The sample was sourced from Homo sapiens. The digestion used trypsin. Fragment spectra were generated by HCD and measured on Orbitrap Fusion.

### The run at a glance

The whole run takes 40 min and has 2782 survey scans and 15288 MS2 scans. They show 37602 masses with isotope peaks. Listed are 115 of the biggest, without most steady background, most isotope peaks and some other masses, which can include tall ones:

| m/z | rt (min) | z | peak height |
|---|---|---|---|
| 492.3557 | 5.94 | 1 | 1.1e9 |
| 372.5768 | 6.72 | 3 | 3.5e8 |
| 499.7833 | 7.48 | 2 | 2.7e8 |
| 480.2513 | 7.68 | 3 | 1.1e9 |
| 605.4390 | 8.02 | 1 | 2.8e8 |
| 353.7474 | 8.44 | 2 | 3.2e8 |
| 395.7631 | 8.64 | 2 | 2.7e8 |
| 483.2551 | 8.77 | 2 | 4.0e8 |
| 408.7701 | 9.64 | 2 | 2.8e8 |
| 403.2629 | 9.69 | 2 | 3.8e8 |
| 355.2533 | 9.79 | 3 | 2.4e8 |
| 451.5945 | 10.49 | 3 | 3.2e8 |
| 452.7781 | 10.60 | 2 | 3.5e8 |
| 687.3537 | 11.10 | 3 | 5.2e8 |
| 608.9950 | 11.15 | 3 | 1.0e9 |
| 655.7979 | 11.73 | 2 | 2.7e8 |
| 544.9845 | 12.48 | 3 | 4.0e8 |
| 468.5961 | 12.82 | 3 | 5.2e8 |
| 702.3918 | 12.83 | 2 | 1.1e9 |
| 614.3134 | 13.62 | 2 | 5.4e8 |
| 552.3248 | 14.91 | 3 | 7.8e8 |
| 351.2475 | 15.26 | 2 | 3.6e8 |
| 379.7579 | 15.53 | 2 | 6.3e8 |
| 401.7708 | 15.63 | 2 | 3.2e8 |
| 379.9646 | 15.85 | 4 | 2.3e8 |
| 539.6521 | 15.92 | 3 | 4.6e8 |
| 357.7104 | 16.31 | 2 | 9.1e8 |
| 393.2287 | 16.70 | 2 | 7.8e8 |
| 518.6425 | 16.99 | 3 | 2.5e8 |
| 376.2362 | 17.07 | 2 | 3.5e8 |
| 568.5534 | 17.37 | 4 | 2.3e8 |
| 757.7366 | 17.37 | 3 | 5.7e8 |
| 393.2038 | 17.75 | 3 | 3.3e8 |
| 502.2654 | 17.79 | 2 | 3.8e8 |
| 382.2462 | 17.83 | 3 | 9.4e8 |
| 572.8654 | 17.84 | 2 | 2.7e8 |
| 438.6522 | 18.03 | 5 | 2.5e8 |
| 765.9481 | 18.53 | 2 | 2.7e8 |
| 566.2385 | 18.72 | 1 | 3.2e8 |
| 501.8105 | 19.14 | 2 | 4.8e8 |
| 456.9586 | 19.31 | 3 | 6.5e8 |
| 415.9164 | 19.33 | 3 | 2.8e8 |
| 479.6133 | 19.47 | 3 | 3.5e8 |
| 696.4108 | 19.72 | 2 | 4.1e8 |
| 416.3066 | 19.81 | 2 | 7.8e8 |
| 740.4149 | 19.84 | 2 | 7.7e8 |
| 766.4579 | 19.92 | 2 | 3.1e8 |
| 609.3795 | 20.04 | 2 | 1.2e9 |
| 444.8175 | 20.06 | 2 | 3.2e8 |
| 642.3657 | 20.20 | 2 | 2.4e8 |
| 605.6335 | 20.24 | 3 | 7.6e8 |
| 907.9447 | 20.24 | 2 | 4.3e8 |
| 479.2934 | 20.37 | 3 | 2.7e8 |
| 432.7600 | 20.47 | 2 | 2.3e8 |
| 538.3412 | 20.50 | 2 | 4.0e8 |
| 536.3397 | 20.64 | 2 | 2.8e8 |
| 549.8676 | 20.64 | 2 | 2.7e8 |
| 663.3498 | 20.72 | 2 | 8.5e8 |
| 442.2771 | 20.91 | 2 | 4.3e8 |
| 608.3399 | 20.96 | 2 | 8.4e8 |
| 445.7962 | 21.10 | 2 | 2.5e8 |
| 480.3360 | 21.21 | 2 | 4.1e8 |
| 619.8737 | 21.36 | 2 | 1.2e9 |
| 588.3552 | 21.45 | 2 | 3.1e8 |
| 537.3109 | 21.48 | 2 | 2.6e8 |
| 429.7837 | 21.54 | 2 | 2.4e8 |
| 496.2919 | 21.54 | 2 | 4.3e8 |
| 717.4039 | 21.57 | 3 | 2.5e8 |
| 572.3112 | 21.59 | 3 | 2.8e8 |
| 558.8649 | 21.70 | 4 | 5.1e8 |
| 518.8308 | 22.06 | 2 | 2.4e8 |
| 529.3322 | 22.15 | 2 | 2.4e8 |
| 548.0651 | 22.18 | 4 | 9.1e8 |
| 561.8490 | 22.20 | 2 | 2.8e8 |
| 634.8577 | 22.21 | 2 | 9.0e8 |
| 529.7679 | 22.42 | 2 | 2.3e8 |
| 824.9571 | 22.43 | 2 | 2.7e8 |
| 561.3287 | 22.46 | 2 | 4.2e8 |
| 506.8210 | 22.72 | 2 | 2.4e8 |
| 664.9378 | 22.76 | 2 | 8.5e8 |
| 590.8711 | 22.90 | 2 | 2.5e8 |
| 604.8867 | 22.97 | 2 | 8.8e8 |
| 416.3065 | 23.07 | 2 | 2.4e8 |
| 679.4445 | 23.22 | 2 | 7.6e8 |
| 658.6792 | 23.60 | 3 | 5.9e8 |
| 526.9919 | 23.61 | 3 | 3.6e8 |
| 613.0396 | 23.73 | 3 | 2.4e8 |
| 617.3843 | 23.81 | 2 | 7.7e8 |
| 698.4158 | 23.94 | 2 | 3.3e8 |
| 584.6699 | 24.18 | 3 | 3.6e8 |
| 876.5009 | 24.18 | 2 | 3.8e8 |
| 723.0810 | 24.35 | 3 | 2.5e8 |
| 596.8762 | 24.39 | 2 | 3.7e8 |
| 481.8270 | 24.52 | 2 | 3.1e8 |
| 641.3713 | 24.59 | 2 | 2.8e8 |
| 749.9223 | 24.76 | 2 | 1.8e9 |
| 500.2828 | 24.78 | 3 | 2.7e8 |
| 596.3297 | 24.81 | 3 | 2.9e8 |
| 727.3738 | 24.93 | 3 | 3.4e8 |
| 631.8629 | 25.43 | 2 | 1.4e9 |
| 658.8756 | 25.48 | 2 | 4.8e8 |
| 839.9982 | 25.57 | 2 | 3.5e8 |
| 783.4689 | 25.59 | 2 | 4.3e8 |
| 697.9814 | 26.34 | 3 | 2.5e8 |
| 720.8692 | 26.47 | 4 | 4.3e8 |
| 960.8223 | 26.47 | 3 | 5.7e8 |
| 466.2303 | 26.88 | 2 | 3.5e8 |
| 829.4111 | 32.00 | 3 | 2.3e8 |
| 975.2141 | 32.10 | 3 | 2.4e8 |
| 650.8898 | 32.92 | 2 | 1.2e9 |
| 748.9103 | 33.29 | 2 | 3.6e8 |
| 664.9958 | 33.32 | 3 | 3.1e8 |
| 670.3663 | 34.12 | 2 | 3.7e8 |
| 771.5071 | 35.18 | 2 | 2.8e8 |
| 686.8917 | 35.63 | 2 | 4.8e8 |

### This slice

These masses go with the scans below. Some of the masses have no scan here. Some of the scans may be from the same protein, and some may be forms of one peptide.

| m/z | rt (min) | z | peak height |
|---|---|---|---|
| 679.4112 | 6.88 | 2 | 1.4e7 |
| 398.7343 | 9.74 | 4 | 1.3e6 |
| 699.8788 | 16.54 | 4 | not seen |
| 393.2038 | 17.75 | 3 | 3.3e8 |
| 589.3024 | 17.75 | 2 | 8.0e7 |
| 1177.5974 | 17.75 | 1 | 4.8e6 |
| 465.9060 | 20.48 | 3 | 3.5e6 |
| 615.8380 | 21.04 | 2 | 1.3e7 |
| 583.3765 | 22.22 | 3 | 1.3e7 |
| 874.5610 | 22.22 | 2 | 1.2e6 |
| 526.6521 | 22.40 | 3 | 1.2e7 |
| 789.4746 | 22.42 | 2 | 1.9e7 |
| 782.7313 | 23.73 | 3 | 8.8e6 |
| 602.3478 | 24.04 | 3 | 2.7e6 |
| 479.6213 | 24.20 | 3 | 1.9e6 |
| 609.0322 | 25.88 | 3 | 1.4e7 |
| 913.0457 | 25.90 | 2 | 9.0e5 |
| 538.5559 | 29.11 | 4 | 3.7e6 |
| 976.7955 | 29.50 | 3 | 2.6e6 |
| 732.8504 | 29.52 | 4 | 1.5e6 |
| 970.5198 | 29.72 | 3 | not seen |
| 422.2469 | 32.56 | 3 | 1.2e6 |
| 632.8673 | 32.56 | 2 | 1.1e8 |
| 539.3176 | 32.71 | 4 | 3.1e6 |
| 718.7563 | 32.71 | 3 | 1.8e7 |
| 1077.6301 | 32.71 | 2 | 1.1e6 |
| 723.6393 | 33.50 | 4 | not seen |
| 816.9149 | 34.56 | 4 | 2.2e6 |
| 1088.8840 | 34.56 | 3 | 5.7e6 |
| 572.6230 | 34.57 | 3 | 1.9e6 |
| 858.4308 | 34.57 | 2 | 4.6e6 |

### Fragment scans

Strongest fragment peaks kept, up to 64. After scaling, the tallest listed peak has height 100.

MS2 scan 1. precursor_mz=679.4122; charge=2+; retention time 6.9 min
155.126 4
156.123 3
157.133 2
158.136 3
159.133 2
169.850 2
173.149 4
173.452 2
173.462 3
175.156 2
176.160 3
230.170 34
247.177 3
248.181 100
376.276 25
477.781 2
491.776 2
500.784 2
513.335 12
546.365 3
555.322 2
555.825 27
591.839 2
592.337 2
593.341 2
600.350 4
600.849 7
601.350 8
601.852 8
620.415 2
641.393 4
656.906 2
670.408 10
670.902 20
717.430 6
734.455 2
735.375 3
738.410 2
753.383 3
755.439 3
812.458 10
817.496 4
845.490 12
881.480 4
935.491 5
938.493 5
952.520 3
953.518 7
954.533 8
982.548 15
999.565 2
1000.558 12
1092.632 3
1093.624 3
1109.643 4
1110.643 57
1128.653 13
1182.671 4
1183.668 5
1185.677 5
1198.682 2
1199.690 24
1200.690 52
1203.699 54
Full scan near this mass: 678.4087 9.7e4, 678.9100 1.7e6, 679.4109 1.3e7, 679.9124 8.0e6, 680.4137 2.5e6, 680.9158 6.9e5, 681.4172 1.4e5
Likeliest peptide: unidentified

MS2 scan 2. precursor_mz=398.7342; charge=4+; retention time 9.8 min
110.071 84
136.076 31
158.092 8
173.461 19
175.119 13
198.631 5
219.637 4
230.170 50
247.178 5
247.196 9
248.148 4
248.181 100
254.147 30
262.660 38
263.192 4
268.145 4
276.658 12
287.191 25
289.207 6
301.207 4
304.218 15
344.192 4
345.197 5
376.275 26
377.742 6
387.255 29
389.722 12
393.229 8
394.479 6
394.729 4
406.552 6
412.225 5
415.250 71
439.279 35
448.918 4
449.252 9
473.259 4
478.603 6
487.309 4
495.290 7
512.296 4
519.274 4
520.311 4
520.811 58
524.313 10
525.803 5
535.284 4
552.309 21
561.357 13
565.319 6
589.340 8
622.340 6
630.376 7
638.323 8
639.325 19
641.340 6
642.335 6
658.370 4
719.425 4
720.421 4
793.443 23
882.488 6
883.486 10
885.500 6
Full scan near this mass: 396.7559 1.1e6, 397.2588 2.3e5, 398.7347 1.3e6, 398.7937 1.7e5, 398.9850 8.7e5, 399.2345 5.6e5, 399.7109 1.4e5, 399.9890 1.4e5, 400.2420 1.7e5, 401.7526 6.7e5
Likeliest peptide: none found

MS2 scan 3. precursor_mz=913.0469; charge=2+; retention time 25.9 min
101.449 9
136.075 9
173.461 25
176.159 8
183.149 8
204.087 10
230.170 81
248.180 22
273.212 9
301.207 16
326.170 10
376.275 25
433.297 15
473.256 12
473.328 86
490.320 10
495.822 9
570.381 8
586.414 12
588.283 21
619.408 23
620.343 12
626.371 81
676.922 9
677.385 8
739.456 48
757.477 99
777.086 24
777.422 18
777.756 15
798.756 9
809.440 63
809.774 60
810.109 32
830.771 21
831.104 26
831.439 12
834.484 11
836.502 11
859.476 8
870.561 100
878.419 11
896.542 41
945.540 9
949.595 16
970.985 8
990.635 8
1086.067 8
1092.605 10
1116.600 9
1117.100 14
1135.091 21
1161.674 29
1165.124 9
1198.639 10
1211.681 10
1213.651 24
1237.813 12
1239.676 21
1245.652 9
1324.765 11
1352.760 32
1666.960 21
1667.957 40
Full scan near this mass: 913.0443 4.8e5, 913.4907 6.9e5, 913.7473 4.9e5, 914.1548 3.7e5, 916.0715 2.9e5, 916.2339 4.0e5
Likeliest peptide: [+229.1629]-QDDK[+229.1629]FFLPK[+229.1629] (prob. 0.99)
Peak assignments:
y1 +K[+229.1629]: 376.275
y2 +P: 473.328
y3 +L: 586.414
y6 +K[+229.1629]FF: 1237.813
y6(2+): 619.408
y7(2+) +D: 676.922
b2 +[+229.1629]-QD: 473.256
b3 +D: 588.283
b4 +K[+229.1629]: 945.540
b5 +F: 1092.605
b6 +F: 1239.676
b6(2+): 620.343
b7 +L: 1352.760
a6: 1211.681
a7: 1324.765
intact tag: 230.170

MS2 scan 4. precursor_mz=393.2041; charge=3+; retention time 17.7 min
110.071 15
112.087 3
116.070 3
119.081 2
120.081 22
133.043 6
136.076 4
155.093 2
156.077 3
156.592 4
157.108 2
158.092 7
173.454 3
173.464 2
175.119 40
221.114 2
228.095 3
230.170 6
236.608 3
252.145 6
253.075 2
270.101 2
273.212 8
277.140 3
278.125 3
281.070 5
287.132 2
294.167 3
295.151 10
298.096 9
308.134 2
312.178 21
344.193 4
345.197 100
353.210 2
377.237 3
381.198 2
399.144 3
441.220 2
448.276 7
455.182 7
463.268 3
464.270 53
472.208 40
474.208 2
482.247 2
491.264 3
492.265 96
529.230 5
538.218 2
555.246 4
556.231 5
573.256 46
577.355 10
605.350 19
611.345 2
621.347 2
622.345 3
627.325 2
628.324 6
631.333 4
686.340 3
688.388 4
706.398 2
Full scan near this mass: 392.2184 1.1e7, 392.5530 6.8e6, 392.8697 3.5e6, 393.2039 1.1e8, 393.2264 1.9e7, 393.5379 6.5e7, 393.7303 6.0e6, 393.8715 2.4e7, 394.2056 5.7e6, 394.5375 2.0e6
Likeliest peptide: [+229.1629]-DFLTC[+57.0215]HR (prob. 0.99)
Peak assignments:
y1 +R: 175.119
y2 +H: 312.178
y2(2+): 156.592
y3 +C[+57.0215]: 472.208
y3(2+): 236.608
y4 +T: 573.256
y4(2+): 287.132
y5 +L: 686.340
b1 +[+229.1629]-D: 345.197
b2 +F: 492.265
b3 +L: 605.350
b4 +T: 706.398
y1-H2O: 157.108
y1-NH3: 158.092
y2-H2O: 294.167
y2-NH3: 295.151
y3-NH3: 455.182
y3-NH3(2+): 228.095
y4-H2O: 555.246
y4-NH3: 556.231
y4-H2O(2+): 278.125
b4-H2O: 688.388
a2: 464.270
a3: 577.355
int. C[+57.0215]H-CO: 270.101
int. C[+57.0215]H: 298.096
int. TC[+57.0215]H: 399.144
imm(H): 110.071
imm(R-NH3): 112.087
imm(F): 120.081
imm(C(cam)): 133.043
intact tag: 230.170

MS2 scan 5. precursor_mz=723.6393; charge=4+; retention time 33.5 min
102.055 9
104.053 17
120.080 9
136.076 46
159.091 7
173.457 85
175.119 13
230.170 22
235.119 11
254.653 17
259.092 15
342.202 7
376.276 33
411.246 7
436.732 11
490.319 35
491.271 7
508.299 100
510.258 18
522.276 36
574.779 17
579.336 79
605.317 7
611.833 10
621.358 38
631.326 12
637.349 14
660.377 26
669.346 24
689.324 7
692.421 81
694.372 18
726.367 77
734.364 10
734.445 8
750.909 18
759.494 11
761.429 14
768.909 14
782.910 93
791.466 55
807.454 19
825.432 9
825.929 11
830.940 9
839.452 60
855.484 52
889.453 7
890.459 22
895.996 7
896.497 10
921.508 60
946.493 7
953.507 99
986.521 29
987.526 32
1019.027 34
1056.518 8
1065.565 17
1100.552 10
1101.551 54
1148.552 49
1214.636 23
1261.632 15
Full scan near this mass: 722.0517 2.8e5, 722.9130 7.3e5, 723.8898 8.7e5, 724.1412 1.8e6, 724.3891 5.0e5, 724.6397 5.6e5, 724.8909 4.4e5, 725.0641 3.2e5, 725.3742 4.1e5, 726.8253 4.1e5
Likeliest peptide: [+229.1629]-M[+15.9949]LDEMK[+229.1629]DNLLLDMYLAPHVR (prob. 0.98)
Peak assignments:
y1 +R: 175.119
y3 +HV: 411.246
y4 +P: 508.299
y4(2+): 254.653
y5 +A: 579.336
y6 +L: 692.421
y7 +Y: 855.484
y8 +M: 986.521
y9 +D: 1101.551
y10 +L: 1214.636
b3 +[+229.1629]-M[+15.9949]LD: 605.317
b4 +E: 734.364
b6(2+) +MK[+229.1629]: 611.833
b7(2+) +D: 669.346
b8(2+) +N: 726.367
b9(2+) +L: 782.910
b10(2+) +L: 839.452
b11(2+) +L: 895.996
b12(2+) +D: 953.507
b13(2+) +M: 1019.027
b14(2+) +Y: 1100.552
y4-NH3: 491.271
b10-NH3(2+): 830.940
int. PH: 235.119
int. LLD: 342.202
imm(E): 102.055
imm(M): 104.053
imm(Y): 136.076
intact tag: 230.170
b11(2+) iso1: 896.497
y8 iso1: 987.526

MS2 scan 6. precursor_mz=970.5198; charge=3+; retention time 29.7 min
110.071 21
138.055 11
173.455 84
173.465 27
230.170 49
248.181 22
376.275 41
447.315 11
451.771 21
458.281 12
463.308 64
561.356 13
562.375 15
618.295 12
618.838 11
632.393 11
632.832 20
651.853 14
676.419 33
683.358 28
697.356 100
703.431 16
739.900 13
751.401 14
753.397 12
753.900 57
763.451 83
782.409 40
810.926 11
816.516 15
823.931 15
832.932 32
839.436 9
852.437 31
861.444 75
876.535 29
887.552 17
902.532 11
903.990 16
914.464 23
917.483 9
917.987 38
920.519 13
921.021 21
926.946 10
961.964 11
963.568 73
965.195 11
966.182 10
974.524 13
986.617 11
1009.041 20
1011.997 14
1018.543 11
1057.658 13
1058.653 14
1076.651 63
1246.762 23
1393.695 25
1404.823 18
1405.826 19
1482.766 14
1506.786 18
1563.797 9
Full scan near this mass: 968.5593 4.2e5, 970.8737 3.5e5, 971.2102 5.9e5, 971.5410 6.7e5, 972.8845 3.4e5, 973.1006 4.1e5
Likeliest peptide: [+229.1629]-C[+57.0215]TIFYPTDAVSTEHAVALAANAK[+229.1629] picked at isotope +1 (prob. 0.90)
Peak assignments:
y1 +K[+229.1629]: 376.275
y2 +A: 447.315
y3 +N: 561.356
y4 +A: 632.393
y5 +A: 703.431
y6 +L: 816.516
y7 +A: 887.552
y8 +V: 986.617
y9 +A: 1057.658
b4: 751.401
b5 +Y: 914.464
b15(2+): 961.964
imm(H): 110.071
intact tag: 230.170
y9 iso1: 1058.653

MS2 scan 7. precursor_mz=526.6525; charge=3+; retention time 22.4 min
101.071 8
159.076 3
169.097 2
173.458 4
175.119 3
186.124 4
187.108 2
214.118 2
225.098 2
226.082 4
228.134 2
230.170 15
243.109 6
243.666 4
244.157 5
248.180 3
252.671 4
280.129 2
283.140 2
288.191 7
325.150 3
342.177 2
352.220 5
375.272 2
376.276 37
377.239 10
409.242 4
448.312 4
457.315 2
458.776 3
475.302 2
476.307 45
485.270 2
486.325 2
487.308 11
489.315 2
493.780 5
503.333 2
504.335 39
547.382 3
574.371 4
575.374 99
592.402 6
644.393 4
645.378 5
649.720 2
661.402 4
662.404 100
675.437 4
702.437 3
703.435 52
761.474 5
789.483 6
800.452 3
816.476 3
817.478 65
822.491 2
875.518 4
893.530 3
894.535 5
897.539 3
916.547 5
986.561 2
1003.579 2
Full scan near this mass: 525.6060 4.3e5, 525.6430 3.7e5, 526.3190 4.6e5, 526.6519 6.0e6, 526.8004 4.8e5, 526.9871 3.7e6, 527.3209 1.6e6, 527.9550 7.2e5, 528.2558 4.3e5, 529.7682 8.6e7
Likeliest peptide: [+229.1629]-FVVQNVSAQK[+229.1629] (prob. 0.99)
Peak assignments:
y1 +K[+229.1629]: 376.276
y2 +Q: 504.335
y2(2+): 252.671
y3(2+) +A: 288.191
y4 +S: 662.404
y5 +V: 761.474
y6 +N: 875.518
b1 +[+229.1629]-F: 377.239
b2 +V: 476.307
b3 +V: 575.374
b4 +Q: 703.435
b5 +N: 817.478
b6 +V: 916.547
b7 +S: 1003.579
y2-H2O: 486.325
y2-NH3: 487.308
y2-NH3(2+): 244.157
y4-H2O: 644.393
y4-NH3: 645.378
y7-NH3(2+): 493.780
b5-NH3: 800.452
a2: 448.312
a3: 547.382
a4: 675.437
a5: 789.483
int. SA: 159.076
int. VS-H2O: 169.097
int. NV-CO: 186.124
int. VS: 187.108
int. NV: 214.118
int. VQ: 228.134
int. QN: 243.109
int. VQN: 342.177
imm(Q): 101.071
intact tag: 230.170

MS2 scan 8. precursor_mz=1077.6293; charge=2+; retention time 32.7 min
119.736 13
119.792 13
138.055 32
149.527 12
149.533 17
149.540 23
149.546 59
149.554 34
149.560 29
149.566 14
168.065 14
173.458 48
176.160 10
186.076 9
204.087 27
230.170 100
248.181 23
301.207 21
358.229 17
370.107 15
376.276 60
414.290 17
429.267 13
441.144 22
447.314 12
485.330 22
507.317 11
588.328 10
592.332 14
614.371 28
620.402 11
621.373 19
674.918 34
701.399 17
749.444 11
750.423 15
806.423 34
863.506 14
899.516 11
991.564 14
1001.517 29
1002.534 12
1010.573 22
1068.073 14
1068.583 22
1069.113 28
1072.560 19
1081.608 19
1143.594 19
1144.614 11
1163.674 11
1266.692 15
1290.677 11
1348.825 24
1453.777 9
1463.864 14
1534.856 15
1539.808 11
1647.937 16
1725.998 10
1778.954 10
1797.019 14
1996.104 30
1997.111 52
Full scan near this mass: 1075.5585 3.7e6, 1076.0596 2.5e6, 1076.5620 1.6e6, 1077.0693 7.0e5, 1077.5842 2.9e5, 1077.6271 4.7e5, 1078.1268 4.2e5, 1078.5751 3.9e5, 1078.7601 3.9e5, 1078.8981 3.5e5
Likeliest peptide: [+229.1629]-QAYVDK[+229.1629]LEELMK[+229.1629] (prob. 0.99)
Peak assignments:
y1 +K[+229.1629]: 376.276
y2 +M: 507.317
y3 +L: 620.402
y4 +E: 749.444
y6 +LE: 991.564
y7 +K[+229.1629]: 1348.825
y7(2+): 674.918
y8 +D: 1463.864
y10 +YV: 1725.998
y10(2+): 863.506
y11 +A: 1797.019
b1 +[+229.1629]-Q: 358.229
b2 +A: 429.267
b3 +Y: 592.332
b5 +VD: 806.423
b6 +K[+229.1629]: 1163.674
b9 +LEE: 1534.856
b10 +L: 1647.937
b11 +M: 1778.954
precursor-NH3(2+): 1069.113
intact tag: 230.170

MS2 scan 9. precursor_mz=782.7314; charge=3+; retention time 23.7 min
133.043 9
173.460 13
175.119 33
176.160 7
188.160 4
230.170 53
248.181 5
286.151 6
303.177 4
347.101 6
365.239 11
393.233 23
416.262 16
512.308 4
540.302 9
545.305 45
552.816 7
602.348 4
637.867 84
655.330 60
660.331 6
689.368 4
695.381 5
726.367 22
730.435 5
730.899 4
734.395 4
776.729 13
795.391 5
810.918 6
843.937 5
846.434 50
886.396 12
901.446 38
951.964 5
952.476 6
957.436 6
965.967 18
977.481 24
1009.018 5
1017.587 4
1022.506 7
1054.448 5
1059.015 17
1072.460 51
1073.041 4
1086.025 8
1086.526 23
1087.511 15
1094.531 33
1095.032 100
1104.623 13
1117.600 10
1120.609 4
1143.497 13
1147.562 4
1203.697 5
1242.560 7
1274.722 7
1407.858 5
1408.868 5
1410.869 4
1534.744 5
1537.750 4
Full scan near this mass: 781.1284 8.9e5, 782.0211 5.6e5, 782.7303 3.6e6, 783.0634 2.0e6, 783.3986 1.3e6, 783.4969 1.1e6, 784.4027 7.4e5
Likeliest peptide: [+229.1629]-YFDAC[+57.0215]ADAVSK[+229.1629]DELQR (prob. 0.99)
Peak assignments:
y1 +R: 175.119
y2 +Q: 303.177
y3 +L: 416.262
y4 +E: 545.305
y5 +D: 660.331
y6 +K[+229.1629]: 1017.587
y7 +S: 1104.623
y7(2+): 552.816
y8 +V: 1203.697
y8(2+): 602.348
y9 +A: 1274.722
y9(2+): 637.867
y10(2+) +D: 695.381
y11(2+) +A: 730.899
y12(2+) +C[+57.0215]: 810.918
y13(2+) +A: 846.434
y15(2+) +FD: 977.481
b1 +[+229.1629]-Y: 393.233
b2 +F: 540.302
b3 +D: 655.330
b4 +A: 726.367
b5 +C[+57.0215]: 886.396
b6 +A: 957.436
b7 +D: 1072.460
b8 +A: 1143.497
b9 +V: 1242.560
b11(2+) +SK[+229.1629]: 843.937
b12(2+) +D: 901.446
b13(2+) +E: 965.967
b14(2+) +L: 1022.506
y2-NH3: 286.151
b7-H2O: 1054.448
a1: 365.239
a2: 512.308
precursor-H2O(3+): 776.729
int. DAC[+57.0215]: 347.101
int. SK[+229.1629]DE: 689.368
imm(C(cam)): 133.043
intact tag: 230.170

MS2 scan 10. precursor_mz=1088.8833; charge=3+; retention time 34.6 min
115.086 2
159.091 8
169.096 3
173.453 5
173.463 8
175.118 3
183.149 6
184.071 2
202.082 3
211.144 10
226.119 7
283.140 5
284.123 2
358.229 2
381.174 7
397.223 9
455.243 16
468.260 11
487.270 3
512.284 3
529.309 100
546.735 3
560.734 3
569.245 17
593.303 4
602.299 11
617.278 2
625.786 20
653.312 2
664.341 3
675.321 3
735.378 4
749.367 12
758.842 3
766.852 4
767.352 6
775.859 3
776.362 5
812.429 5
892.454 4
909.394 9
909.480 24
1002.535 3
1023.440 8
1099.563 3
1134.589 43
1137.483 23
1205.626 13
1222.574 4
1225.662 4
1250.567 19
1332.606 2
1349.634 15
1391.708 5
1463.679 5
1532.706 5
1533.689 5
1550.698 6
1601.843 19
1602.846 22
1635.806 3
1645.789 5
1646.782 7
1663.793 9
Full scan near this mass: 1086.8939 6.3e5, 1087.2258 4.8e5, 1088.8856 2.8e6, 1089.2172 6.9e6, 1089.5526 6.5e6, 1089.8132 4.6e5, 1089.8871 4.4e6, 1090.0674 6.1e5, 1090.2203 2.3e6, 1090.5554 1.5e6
Likeliest peptide: [+229.1629]-QEDFC[+57.0215]NNLVNSLPLWAPQPPADPGSLR (prob. 0.99)
Peak assignments:
y1 +R: 175.118
y5: 529.309
y8 +PAD: 812.429
y9 +P: 909.480
y9(2+): 455.243
y11 +PQ: 1134.589
y12 +A: 1205.626
y13 +W: 1391.708
y15 +PL: 1601.843
b1 +[+229.1629]-Q: 358.229
b2 +E: 487.270
b3 +D: 602.299
b4 +F: 749.367
b5 +C[+57.0215]: 909.394
b6 +N: 1023.440
b7 +N: 1137.483
b8 +L: 1250.567
b9 +V: 1349.634
b10 +N: 1463.679
b11 +S: 1550.698
b12 +L: 1663.793
y5-NH3: 512.284
y9-NH3: 892.454
b9-NH3: 1332.606
b11-H2O: 1532.706
b11-NH3: 1533.689
b12-H2O: 1645.789
b12-NH3: 1646.782
a8: 1222.574
a12: 1635.806
int. AP: 169.096
int. LP-CO: 183.149
int. NS-H2O: 184.071
int. NS: 202.082
int. LP: 211.144
int. PQ: 226.119
int. PAD: 284.123
int. PPAD: 381.174
int. PLW: 397.223
int. PLWA: 468.260
imm(W): 159.091
y15 iso1: 1602.846

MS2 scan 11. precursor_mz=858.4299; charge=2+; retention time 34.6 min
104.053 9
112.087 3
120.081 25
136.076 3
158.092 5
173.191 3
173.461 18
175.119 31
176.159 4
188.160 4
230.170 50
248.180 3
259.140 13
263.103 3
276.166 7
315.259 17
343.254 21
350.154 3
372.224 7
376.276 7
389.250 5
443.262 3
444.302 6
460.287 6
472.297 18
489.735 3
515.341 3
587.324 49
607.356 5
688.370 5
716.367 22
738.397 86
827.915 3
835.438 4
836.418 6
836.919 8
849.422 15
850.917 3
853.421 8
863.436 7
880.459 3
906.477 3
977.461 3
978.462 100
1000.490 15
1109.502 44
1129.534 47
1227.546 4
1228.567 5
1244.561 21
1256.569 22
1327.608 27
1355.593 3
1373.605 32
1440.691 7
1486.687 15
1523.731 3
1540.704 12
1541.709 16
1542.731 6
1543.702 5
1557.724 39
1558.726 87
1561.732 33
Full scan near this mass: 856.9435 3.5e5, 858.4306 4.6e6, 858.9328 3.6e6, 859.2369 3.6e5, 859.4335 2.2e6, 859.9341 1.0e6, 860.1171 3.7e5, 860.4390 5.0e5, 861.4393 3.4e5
Likeliest peptide: [+229.1629]-LEDEFDMFALTR (prob. 0.99)
Peak assignments:
y1 +R: 175.119
y2 +T: 276.166
y3 +L: 389.250
y4 +A: 460.287
y5 +F: 607.356
y6 +M: 738.397
y7 +D: 853.421
y8 +F: 1000.490
y9 +E: 1129.534
y10 +D: 1244.561
y11 +E: 1373.605
b1 +[+229.1629]-L: 343.254
b2 +E: 472.297
b3 +D: 587.324
b4 +E: 716.367
b5 +F: 863.436
b6 +D: 978.462
b7 +M: 1109.502
b8 +F: 1256.569
b9 +A: 1327.608
b10 +L: 1440.691
y1-NH3: 158.092
y2-NH3: 259.140
y3-NH3: 372.224
y4-NH3: 443.262
y11-H2O: 1355.593
b11-H2O: 1523.731
a1: 315.259
a2: 444.302
a4: 688.370
a5: 835.438
a8: 1228.567
precursor-H2O(2+): 849.422
int. FD: 263.103
int. MFA: 350.154
imm(M): 104.053
imm(R-NH3): 112.087
imm(F): 120.081
intact tag: 230.170

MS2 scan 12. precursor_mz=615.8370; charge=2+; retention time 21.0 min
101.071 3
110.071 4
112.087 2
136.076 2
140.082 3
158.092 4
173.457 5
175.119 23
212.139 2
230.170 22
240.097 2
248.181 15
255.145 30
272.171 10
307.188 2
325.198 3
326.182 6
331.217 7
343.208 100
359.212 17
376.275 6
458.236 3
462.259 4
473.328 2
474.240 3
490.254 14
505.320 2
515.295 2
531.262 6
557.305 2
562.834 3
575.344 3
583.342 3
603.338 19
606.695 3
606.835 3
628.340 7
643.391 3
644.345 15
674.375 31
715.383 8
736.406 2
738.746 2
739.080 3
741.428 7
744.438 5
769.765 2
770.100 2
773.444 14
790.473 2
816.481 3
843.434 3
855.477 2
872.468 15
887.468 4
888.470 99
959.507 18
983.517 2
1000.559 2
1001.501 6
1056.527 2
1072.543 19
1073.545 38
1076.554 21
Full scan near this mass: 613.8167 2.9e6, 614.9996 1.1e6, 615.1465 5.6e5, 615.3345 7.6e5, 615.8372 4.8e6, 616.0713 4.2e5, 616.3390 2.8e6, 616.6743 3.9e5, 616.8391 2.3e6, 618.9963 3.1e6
Likeliest peptide: [+229.1629]-EMLAVDAPR (prob. 0.99)
Peak assignments:
y1 +R: 175.119
y2 +P: 272.171
y3 +A: 343.208
y4 +D: 458.236
y5 +V: 557.305
y6 +A: 628.340
y7 +L: 741.428
y8 +M: 872.468
b1 +[+229.1629]-E: 359.212
b2 +M: 490.254
b3 +L: 603.338
b4 +A: 674.375
b5 +V: 773.444
b6 +D: 888.470
b7 +A: 959.507
y1-NH3: 158.092
y2-NH3: 255.145
y3-H2O: 325.198
y3-NH3: 326.182
a1: 331.217
a2: 462.259
a3: 575.344
precursor-H2O(2+): 606.835
imm(R-NH3): 112.087
intact tag: 230.170
Likely also present: [+229.1629]-EDGLAQQQTQLNLR (3+), giving b2 474.240, b3 531.262, y5 643.391, b4 644.345, b5 715.383, y6 744.438, y8 1000.559

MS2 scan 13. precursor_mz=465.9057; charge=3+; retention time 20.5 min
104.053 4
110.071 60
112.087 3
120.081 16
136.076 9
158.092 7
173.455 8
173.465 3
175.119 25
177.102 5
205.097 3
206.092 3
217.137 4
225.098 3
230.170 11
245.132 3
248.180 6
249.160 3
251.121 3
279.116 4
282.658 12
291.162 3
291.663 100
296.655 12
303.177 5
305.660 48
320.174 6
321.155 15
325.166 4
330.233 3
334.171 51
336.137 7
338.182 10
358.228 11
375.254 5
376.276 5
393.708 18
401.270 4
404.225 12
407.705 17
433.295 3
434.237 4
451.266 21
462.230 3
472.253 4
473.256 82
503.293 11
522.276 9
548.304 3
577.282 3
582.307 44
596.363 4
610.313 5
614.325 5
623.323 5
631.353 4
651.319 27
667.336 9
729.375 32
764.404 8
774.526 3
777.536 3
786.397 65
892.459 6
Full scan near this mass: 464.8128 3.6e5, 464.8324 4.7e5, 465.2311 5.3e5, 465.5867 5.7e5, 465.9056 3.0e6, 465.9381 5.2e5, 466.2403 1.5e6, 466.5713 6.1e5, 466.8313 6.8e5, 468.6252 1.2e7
Likeliest peptide: [+229.1629]-QDHGFMLYR (prob. 0.99)
Peak assignments:
y1 +R: 175.119
y2 +Y: 338.182
y3 +L: 451.266
y4 +M: 582.307
y5 +F: 729.375
y6 +G: 786.397
y7(2+) +H: 462.230
b1 +[+229.1629]-Q: 358.228
b2 +D: 473.256
b3 +H: 610.313
b3(2+): 305.660
b4 +G: 667.336
b4(2+): 334.171
b5(2+) +F: 407.705
y1-NH3: 158.092
y2-H2O: 320.174
y2-NH3: 321.155
y3-NH3: 434.237
b3-H2O(2+): 296.655
b4-H2O(2+): 325.166
a1: 330.233
int. GF-CO: 177.102
int. GF: 205.097
int. ML-CO: 217.137
int. ML: 245.132
int. FM-CO: 251.121
int. FM: 279.116
int. GFM: 336.137
imm(M): 104.053
imm(H): 110.071
imm(R-NH3): 112.087
imm(F): 120.081
imm(Y): 136.076
intact tag: 230.170

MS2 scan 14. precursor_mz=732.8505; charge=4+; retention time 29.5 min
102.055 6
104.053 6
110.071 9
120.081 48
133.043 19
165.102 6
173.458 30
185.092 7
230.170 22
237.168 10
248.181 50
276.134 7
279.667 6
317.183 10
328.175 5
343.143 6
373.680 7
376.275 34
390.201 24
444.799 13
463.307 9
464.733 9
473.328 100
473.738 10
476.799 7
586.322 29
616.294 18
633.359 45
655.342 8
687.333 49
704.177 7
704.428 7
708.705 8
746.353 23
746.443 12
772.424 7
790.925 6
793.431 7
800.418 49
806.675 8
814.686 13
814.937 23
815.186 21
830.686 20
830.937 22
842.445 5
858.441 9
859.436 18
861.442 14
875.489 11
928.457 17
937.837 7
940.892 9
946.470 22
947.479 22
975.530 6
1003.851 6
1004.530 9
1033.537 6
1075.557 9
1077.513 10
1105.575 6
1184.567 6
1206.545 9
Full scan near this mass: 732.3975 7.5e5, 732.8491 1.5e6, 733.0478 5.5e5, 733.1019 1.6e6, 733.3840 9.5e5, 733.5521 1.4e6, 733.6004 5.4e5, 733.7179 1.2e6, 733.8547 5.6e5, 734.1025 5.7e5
Likeliest peptide: [+229.1629]-C[+57.0215]PVC[+57.0215]LSMEGC[+57.0215]LEGTTEEIC[+57.0215]PK[+229.1629] (prob. 0.99)
Peak assignments:
y1 +K[+229.1629]: 376.275
y2 +P: 473.328
y2(2+): 237.168
y3 +C[+57.0215]: 633.359
y3(2+): 317.183
y4 +I: 746.443
y5 +E: 875.489
y6 +E: 1004.530
y7 +T: 1105.575
b1 +[+229.1629]-C[+57.0215]: 390.201
b3 +PV: 586.322
b4 +C[+57.0215]: 746.353
b5 +L: 859.436
b6 +S: 946.470
b7 +M: 1077.513
b8 +E: 1206.545
b6-H2O: 928.457
imm(E): 102.055
imm(M): 104.053
imm(C(cam)): 133.043
intact tag: 230.170
b6 iso1: 947.479

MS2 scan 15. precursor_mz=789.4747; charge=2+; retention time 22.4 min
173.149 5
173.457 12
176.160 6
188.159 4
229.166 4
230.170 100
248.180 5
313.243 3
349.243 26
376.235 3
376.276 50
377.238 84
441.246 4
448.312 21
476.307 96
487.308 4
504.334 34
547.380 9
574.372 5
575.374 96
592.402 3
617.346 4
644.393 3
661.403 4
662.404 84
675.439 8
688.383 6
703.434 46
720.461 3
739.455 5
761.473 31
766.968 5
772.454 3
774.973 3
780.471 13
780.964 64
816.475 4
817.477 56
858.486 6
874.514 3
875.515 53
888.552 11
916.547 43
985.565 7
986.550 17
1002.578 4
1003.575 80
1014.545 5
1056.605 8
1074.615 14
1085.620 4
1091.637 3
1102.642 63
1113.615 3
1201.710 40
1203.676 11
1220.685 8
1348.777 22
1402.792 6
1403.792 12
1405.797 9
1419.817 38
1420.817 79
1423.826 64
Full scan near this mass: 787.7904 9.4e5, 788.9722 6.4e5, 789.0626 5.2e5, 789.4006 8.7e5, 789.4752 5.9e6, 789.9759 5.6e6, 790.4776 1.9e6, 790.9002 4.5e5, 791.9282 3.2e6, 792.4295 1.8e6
The same neutral mass as scan 7, in a different charge state and at about the same time. Recurring here: that scan's b5, b6, b7, y1, y2, y4, y5 and y6.
Likeliest peptide: [+229.1629]-FVVQNVSAQK[+229.1629] (prob. 0.99)
Peak assignments:
y1 +K[+229.1629]: 376.276
y2 +Q: 504.334
y4 +SA: 662.404
y5 +V: 761.473
y6 +N: 875.515
y8 +VQ: 1102.642
y9 +V: 1201.710
b1 +[+229.1629]-F: 377.238
b2 +V: 476.307
b3 +V: 575.374
b4 +Q: 703.434
b5 +N: 817.477
b6 +V: 916.547
b7 +S: 1003.575
b8 +A: 1074.615
y2-NH3: 487.308
y4-H2O: 644.393
y6-NH3: 858.486
y8-NH3: 1085.620
b7-H2O: 985.565
b7-NH3: 986.550
b8-H2O: 1056.605
a1: 349.243
a2: 448.312
a3: 547.380
a4: 675.439
a6: 888.552
precursor-H2O(2+): 780.471
precursor-NH3(2+): 780.964
int. VVQN: 441.246
intact tag: 230.170

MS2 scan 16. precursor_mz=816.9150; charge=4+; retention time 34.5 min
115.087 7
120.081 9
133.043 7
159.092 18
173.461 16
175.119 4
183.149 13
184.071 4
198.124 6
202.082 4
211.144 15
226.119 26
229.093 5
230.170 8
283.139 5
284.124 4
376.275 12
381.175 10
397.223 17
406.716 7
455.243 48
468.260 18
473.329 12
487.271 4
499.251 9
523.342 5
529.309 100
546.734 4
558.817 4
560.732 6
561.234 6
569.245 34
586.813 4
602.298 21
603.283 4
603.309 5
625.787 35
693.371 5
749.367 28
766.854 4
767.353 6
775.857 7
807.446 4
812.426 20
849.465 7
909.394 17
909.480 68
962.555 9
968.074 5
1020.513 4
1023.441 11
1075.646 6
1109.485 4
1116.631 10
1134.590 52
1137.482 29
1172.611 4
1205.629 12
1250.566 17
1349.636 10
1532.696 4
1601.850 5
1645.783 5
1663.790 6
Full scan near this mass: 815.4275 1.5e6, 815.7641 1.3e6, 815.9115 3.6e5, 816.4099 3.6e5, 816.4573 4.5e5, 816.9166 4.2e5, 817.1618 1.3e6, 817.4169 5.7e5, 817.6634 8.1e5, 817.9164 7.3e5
Same neutral mass as scan 10, in a different charge state and at about the same time. The peaks in common include that scan's y1, y5, y8, y9, y9(2+), y11, y12 and y15.
Likeliest peptide: [+229.1629]-QEDFC[+57.0215]NNLVNSLPLWAPQPPADPGSLR (prob. 0.99)
Peak assignments:
y1 +R: 175.119
y5: 529.309
y8 +PAD: 812.426
y8(2+): 406.716
y9 +P: 909.480
y9(2+): 455.243
y11 +PQ: 1134.590
y12 +A: 1205.629
y15 +PLW: 1601.850
b2 +[+229.1629]-QE: 487.271
b3 +D: 602.298
b4 +F: 749.367
b5 +C[+57.0215]: 909.394
b6 +N: 1023.441
b7 +N: 1137.482
b8 +L: 1250.566
b9 +V: 1349.636
b12 +NSL: 1663.790
y10-NH3: 1020.513
b11-H2O: 1532.696
b12-H2O: 1645.783
a7: 1109.485
int. LP-CO: 183.149
int. NS-H2O: 184.071
int. PQ-CO: 198.124
int. NS: 202.082
int. LP: 211.144
int. PQ: 226.119
int. NN: 229.093
int. PAD: 284.124
int. PPAD: 381.175
int. PLW: 397.223
int. PLWA: 468.260
int. PLWAPQ: 693.371
imm(F): 120.081
imm(C(cam)): 133.043
imm(W): 159.092
intact tag: 230.170

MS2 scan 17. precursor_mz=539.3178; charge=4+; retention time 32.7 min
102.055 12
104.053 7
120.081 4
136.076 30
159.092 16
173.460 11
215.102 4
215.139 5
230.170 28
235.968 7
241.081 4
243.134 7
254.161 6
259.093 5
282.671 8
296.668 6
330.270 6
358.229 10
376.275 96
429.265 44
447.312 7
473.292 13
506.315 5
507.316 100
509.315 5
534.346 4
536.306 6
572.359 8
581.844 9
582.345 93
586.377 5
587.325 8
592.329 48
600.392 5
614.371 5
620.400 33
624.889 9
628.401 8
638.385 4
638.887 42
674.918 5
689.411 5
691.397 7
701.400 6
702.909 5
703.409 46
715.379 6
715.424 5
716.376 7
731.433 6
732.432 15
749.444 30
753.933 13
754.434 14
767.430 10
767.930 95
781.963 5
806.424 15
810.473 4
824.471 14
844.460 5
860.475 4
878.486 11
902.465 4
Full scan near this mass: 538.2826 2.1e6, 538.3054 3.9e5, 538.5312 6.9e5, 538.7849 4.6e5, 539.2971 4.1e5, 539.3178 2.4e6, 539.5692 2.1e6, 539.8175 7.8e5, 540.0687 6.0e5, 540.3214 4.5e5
Same neutral mass as scan 8, in a different charge state and at about the same time. Shared peaks include that scan's b2, b3, b5, y1, y2, y3, y4 and y7(2+).
Likeliest peptide: [+229.1629]-QAYVDK[+229.1629]LEELMK[+229.1629] (prob. 0.99)
Peak assignments:
y1 +K[+229.1629]: 376.275
y2 +M: 507.316
y2(2+): 254.161
y3 +L: 620.400
y4 +E: 749.444
y5 +E: 878.486
y7(2+) +K[+229.1629]L: 674.918
y8(2+) +D: 732.432
y9(2+) +V: 781.963
b1 +[+229.1629]-Q: 358.229
b2 +A: 429.265
b3 +Y: 592.329
b4 +V: 691.397
b5 +D: 806.424
b6(2+) +K[+229.1629]: 582.345
b7(2+) +L: 638.887
b8(2+) +E: 703.409
b9(2+) +E: 767.930
b10(2+) +L: 824.471
y4-H2O: 731.433
y5-H2O: 860.475
int. VD: 215.102
int. LE-CO: 215.139
int. EE-H2O: 241.081
int. LE: 243.134
int. EE: 259.093
int. DK[+229.1629]: 473.292
int. VDK[+229.1629]: 572.359
int. DK[+229.1629]L: 586.377
int. K[+229.1629]LE: 600.392
int. DK[+229.1629]LE: 715.424
imm(E): 102.055
imm(M): 104.053
imm(Y): 136.076
intact tag: 230.170

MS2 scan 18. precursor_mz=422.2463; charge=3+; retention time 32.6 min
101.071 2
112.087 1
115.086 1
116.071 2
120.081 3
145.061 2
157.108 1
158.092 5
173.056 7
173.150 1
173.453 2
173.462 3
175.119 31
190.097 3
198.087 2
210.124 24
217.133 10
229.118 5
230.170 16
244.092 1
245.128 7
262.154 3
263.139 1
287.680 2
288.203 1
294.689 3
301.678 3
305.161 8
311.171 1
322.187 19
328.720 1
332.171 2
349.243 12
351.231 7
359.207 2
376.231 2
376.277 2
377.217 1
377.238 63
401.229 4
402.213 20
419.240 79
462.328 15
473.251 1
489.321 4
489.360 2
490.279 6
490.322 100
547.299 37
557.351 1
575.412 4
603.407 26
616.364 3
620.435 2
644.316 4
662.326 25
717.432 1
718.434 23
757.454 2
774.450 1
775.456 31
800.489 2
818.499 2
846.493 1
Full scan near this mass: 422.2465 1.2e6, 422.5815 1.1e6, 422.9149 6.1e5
Likeliest peptide: [+229.1629]-FLLDGAPFR (prob. 0.99)
Peak assignments:
y1 +R: 175.119
y2 +F: 322.187
y3 +P: 419.240
y3(2+): 210.124
y4 +A: 490.279
y5 +G: 547.299
y6 +D: 662.326
b1 +[+229.1629]-F: 377.238
b2 +L: 490.322
b3 +L: 603.407
b4 +D: 718.434
b5 +G: 775.456
b6 +A: 846.493
y1-H2O: 157.108
y1-NH3: 158.092
y2-NH3: 305.161
y3-H2O: 401.229
y3-NH3: 402.213
y4-NH3: 473.251
y6-H2O: 644.316
a1: 349.243
a2: 462.328
a3: 575.412
a6: 818.499
int. DG-CO: 145.061
int. DG: 173.056
int. PF-CO: 217.133
int. LD: 229.118
int. DGA: 244.092
int. PF: 245.128
imm(R-NH3): 112.087
imm(F): 120.081
intact tag: 230.170

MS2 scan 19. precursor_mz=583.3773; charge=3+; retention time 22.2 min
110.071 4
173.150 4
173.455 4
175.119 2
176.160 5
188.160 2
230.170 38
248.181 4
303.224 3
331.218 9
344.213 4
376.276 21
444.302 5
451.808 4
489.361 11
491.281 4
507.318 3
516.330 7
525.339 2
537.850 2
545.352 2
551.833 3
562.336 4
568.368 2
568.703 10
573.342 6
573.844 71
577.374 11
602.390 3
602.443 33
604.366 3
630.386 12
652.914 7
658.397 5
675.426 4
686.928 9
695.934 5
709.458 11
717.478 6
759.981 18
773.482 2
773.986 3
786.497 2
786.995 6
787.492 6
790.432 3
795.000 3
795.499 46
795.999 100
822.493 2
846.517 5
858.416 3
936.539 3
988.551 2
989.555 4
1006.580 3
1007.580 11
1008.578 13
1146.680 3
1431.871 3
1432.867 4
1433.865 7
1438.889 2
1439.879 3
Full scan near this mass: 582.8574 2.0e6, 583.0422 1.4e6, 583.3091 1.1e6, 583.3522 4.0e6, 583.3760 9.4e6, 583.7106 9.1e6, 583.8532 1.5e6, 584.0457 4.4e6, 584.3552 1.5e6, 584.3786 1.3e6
Likeliest peptide: [+229.1629]-TLTK[+229.1629]EDIIK[+229.1629] (prob. 0.99)
Peak assignments:
y1 +K[+229.1629]: 376.276
y2 +I: 489.361
y3 +I: 602.443
y4 +D: 717.478
y5 +E: 846.517
y6(2+) +K[+229.1629]: 602.390
y7(2+) +T: 652.914
y8(2+) +L: 709.458
b1 +[+229.1629]-T: 331.218
b2 +L: 444.302
b3 +T: 545.352
b4(2+) +K[+229.1629]: 451.808
b5(2+) +E: 516.330
b6 +D: 1146.680
b6(2+): 573.844
b7(2+) +I: 630.386
b8(2+) +I: 686.928
a1: 303.224
precursor-H2O(3+): 577.374
intact tag: 230.170

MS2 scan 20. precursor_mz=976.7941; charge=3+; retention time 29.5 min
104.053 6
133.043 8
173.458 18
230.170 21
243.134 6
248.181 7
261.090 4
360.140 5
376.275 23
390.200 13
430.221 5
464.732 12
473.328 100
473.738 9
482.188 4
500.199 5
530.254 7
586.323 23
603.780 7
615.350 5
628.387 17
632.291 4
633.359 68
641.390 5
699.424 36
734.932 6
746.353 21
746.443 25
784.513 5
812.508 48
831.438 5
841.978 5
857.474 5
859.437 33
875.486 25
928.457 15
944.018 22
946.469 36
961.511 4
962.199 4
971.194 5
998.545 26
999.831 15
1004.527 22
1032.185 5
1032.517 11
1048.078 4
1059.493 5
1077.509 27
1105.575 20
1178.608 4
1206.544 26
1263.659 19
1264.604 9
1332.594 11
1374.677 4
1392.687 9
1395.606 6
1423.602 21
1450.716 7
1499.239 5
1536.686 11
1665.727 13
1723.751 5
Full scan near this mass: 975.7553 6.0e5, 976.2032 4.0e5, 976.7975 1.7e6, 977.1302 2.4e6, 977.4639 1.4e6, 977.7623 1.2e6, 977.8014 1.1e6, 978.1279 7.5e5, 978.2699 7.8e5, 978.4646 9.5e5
The same neutral mass as scan 14, in a different charge state and at about the same time. Recurring here: scan 14's b8, y1, y2, y3, y4, y5, y6 and y7.
Likeliest peptide: [+229.1629]-C[+57.0215]PVC[+57.0215]LSMEGC[+57.0215]LEGTTEEIC[+57.0215]PK[+229.1629] (prob. 0.99)
Peak assignments:
y1 +K[+229.1629]: 376.275
y2 +P: 473.328
y3 +C[+57.0215]: 633.359
y4 +I: 746.443
y5 +E: 875.486
y6 +E: 1004.527
y7 +T: 1105.575
y10 +EGT: 1392.687
b1 +[+229.1629]-C[+57.0215]: 390.200
b3 +PV: 586.323
b4 +C[+57.0215]: 746.353
b5 +L: 859.437
b6 +S: 946.469
b7 +M: 1077.509
b8 +E: 1206.544
b10 +GC[+57.0215]: 1423.602
b11 +L: 1536.686
b12 +E: 1665.727
y3-H2O: 615.350
y5-H2O: 857.474
y10-H2O: 1374.677
b6-H2O: 928.457
b7-H2O: 1059.493
a5: 831.438
a10: 1395.606
int. LE: 243.134
int. ME: 261.090
int. TEE: 360.140
imm(M): 104.053
imm(C(cam)): 133.043
intact tag: 230.170

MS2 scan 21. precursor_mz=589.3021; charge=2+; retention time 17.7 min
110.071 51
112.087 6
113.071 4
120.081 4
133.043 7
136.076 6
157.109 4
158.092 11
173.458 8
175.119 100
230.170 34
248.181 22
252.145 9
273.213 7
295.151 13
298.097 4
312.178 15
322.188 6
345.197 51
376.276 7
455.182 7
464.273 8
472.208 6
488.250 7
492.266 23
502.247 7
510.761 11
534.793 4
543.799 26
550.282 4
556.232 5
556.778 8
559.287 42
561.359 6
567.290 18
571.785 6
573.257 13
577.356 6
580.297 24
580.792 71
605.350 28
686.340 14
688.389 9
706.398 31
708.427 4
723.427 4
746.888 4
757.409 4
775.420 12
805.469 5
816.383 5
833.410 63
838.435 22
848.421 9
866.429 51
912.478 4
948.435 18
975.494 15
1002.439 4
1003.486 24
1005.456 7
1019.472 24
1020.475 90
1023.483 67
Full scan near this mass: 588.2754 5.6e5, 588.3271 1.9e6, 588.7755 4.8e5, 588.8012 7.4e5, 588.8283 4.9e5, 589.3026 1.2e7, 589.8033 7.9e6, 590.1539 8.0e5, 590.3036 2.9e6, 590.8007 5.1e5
Same neutral mass as scan 4, at another charge and at about the same time. Shared peaks include that scan's b2, b3, b4, y1, y2, y3, y4 and y5.
Likeliest peptide: [+229.1629]-DFLTC[+57.0215]HR (prob. 0.99)
Peak assignments:
y1 +R: 175.119
y2 +H: 312.178
y3 +C[+57.0215]: 472.208
y4 +T: 573.257
y5 +L: 686.340
y6 +F: 833.410
b1 +[+229.1629]-D: 345.197
b2 +F: 492.266
b3 +L: 605.350
b4 +T: 706.398
b5 +C[+57.0215]: 866.429
b6 +H: 1003.486
b6(2+): 502.247
y1-H2O: 157.109
y1-NH3: 158.092
y2-NH3: 295.151
y3-NH3: 455.182
y4-NH3: 556.232
y6-NH3: 816.383
b4-H2O: 688.389
b5-H2O: 848.421
a2: 464.273
a3: 577.356
a5: 838.435
a6: 975.494
precursor-H2O(2+): 580.297
precursor-NH3(2+): 580.792
int. C[+57.0215]H: 298.097
imm(H): 110.071
imm(R-NH3): 112.087
imm(F): 120.081
imm(C(cam)): 133.043
intact tag: 230.170

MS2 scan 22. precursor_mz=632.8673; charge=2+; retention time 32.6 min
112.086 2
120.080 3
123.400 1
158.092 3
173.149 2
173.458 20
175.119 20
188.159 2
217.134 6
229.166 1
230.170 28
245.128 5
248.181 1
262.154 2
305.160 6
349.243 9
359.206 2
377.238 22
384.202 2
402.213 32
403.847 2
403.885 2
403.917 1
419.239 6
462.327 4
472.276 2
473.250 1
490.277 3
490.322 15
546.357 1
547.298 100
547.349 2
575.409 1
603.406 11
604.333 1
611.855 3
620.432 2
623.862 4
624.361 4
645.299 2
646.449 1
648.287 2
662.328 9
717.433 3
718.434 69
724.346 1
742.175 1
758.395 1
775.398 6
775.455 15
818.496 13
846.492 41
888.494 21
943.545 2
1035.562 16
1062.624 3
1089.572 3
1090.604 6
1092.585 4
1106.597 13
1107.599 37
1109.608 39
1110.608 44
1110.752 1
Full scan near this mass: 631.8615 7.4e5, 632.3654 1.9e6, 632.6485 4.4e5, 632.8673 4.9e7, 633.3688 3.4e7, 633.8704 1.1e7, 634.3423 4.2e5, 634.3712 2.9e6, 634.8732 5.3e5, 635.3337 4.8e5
The same neutral mass as scan 18, in a different charge state and at about the same time. The peaks in common include scan 18's b4, b5, b6, y1, y3, y4, y5 and y6.
Likeliest peptide: [+229.1629]-FLLDGAPFR (prob. 0.99)
Peak assignments:
y1 +R: 175.119
y3 +PF: 419.239
y4 +A: 490.277
y5 +G: 547.298
y6 +D: 662.328
y8 +LL: 888.494
b1 +[+229.1629]-F: 377.238
b2 +L: 490.322
b3 +L: 603.406
b4 +D: 718.434
b5 +G: 775.455
b6 +A: 846.492
b7 +P: 943.545
b8 +F: 1090.604
y1-NH3: 158.092
y2-NH3: 305.160
y3-NH3: 402.213
y4-NH3: 473.250
y6-NH3: 645.299
a1: 349.243
a2: 462.327
a3: 575.409
a6: 818.496
a8: 1062.624
precursor-H2O(2+): 623.862
int. PF-CO: 217.134
int. PF: 245.128
imm(R-NH3): 112.086
imm(F): 120.080
intact tag: 230.170
precursor-H2O(2+) iso1: 624.361

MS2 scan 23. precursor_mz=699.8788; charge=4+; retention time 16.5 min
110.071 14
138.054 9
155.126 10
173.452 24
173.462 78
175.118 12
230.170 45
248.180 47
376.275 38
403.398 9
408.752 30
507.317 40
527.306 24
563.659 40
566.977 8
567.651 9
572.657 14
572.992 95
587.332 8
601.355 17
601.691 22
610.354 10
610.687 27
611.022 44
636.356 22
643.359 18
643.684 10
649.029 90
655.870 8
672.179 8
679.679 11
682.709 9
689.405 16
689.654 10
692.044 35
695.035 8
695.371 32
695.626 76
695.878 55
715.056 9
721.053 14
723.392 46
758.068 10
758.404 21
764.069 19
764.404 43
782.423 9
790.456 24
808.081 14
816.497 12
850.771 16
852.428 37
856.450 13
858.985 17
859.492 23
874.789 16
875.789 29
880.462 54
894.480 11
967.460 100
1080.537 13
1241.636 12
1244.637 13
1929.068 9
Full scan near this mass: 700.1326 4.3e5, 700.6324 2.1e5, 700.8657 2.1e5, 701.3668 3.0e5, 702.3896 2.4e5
Likeliest peptide: [+229.1629]-NK[+229.1629]DEK[+229.1629]YNHIDESEMK[+229.1629] (prob. 0.99)
Peak assignments:
y1 +K[+229.1629]: 376.275
y2 +M: 507.317
y3 +E: 636.356
y4 +S: 723.392
y5 +E: 852.428
y6 +D: 967.460
y7 +I: 1080.537
b3 +[+229.1629]-NK[+229.1629]D: 816.497
b3(2+): 408.752
b7(2+): 790.456
b7(3+): 527.306
b8(2+) +H: 858.985
b8(3+): 572.992
b9(3+) +I: 610.687
b10(3+) +D: 649.029
b11(3+) +E: 692.044
b12(3+) +S: 721.053
b13(3+) +E: 764.069
precursor-H2O(4+): 695.371
precursor-NH3(4+): 695.626
imm(H): 110.071
intact tag: 230.170
b9(3+) iso1: 611.022
precursor-NH3(4+) iso1: 695.878
b13(3+) iso1: 764.404
b8(2+) iso1: 859.492

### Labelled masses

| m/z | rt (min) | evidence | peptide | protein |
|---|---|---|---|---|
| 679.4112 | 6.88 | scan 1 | unassigned | - |
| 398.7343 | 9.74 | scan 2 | unassigned | - |
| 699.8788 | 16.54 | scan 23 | [+229.1629]-NK[+229.1629]DEK[+229.1629]YNHIDESEMK[+229.1629] | HSPH1 |
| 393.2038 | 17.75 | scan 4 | [+229.1629]-DFLTC[+57.0215]HR | CD177 |
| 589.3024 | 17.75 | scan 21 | [+229.1629]-DFLTC[+57.0215]HR | CD177 |
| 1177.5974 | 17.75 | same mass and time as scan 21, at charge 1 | [+229.1629]-DFLTC[+57.0215]HR | CD177 |
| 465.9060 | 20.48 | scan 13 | [+229.1629]-QDHGFMLYR | GLB1L |
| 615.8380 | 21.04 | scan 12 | [+229.1629]-EMLAVDAPR | IDE |
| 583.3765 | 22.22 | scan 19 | [+229.1629]-TLTK[+229.1629]EDIIK[+229.1629] | IDE |
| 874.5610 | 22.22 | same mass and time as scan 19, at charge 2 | [+229.1629]-TLTK[+229.1629]EDIIK[+229.1629] | IDE |
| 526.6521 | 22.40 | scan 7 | [+229.1629]-FVVQNVSAQK[+229.1629] | HSPH1 |
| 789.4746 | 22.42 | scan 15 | [+229.1629]-FVVQNVSAQK[+229.1629] | HSPH1 |
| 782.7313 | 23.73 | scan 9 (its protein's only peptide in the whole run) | [+229.1629]-YFDAC[+57.0215]ADAVSK[+229.1629]DELQR | CERT1 (rests on one peptide) |
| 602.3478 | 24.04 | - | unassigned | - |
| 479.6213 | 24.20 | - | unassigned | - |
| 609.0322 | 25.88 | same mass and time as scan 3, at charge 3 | [+229.1629]-QDDK[+229.1629]FFLPK[+229.1629] | IDE |
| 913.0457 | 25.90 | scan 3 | [+229.1629]-QDDK[+229.1629]FFLPK[+229.1629] | IDE |
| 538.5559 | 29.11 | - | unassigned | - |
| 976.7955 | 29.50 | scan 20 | [+229.1629]-C[+57.0215]PVC[+57.0215]LSMEGC[+57.0215]LEGTTEEIC[+57.0215]PK[+229.1629] | CD177 |
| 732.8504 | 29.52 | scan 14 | [+229.1629]-C[+57.0215]PVC[+57.0215]LSMEGC[+57.0215]LEGTTEEIC[+57.0215]PK[+229.1629] | CD177 |
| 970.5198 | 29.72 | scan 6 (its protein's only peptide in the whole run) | [+229.1629]-C[+57.0215]TIFYPTDAVSTEHAVALAANAK[+229.1629] picked at isotope +1 | TKTL1 (rests on one peptide) |
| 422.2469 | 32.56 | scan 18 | [+229.1629]-FLLDGAPFR | GLB1L |
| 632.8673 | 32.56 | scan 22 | [+229.1629]-FLLDGAPFR | GLB1L |
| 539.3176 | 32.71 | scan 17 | [+229.1629]-QAYVDK[+229.1629]LEELMK[+229.1629] | HSPH1 |
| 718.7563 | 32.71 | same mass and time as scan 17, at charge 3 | [+229.1629]-QAYVDK[+229.1629]LEELMK[+229.1629] | HSPH1 |
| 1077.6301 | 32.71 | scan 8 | [+229.1629]-QAYVDK[+229.1629]LEELMK[+229.1629] | HSPH1 |
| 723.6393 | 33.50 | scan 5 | [+229.1629]-M[+15.9949]LDEMK[+229.1629]DNLLLDMYLAPHVR | GPS1 |
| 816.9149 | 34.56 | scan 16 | [+229.1629]-QEDFC[+57.0215]NNLVNSLPLWAPQPPADPGSLR | CD177 |
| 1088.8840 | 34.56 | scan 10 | [+229.1629]-QEDFC[+57.0215]NNLVNSLPLWAPQPPADPGSLR | CD177 |
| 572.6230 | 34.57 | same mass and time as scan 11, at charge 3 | [+229.1629]-LEDEFDMFALTR | TOM1 |
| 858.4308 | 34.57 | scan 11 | [+229.1629]-LEDEFDMFALTR | TOM1 |

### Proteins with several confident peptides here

- Scans 3, 12 and 19: 3 peptides of Insulin-degrading enzyme (IDE, P14735). These scans cover residues 563-571, 930-938 and 942-950 of its 1019 residues.
- Scans 4, 10, 14, 16, 20 and 21: 3 peptides of CD177 antigen (CD177, Q8N6Q3). These scans cover residues 106-153 and 207-213 of its 437 residues.
- Scans 7, 8, 15, 17 and 23: 3 peptides of Heat shock protein 105 kDa (HSPH1, Q92598). These scans cover residues 462-471, 686-697 and 735-749 of its 858 residues.
- Scans 13, 18 and 22: 2 peptides of Beta-galactosidase-1-like protein (GLB1L, Q6UWU2). These scans cover residues 39-47 and 409-417 of its 654 residues.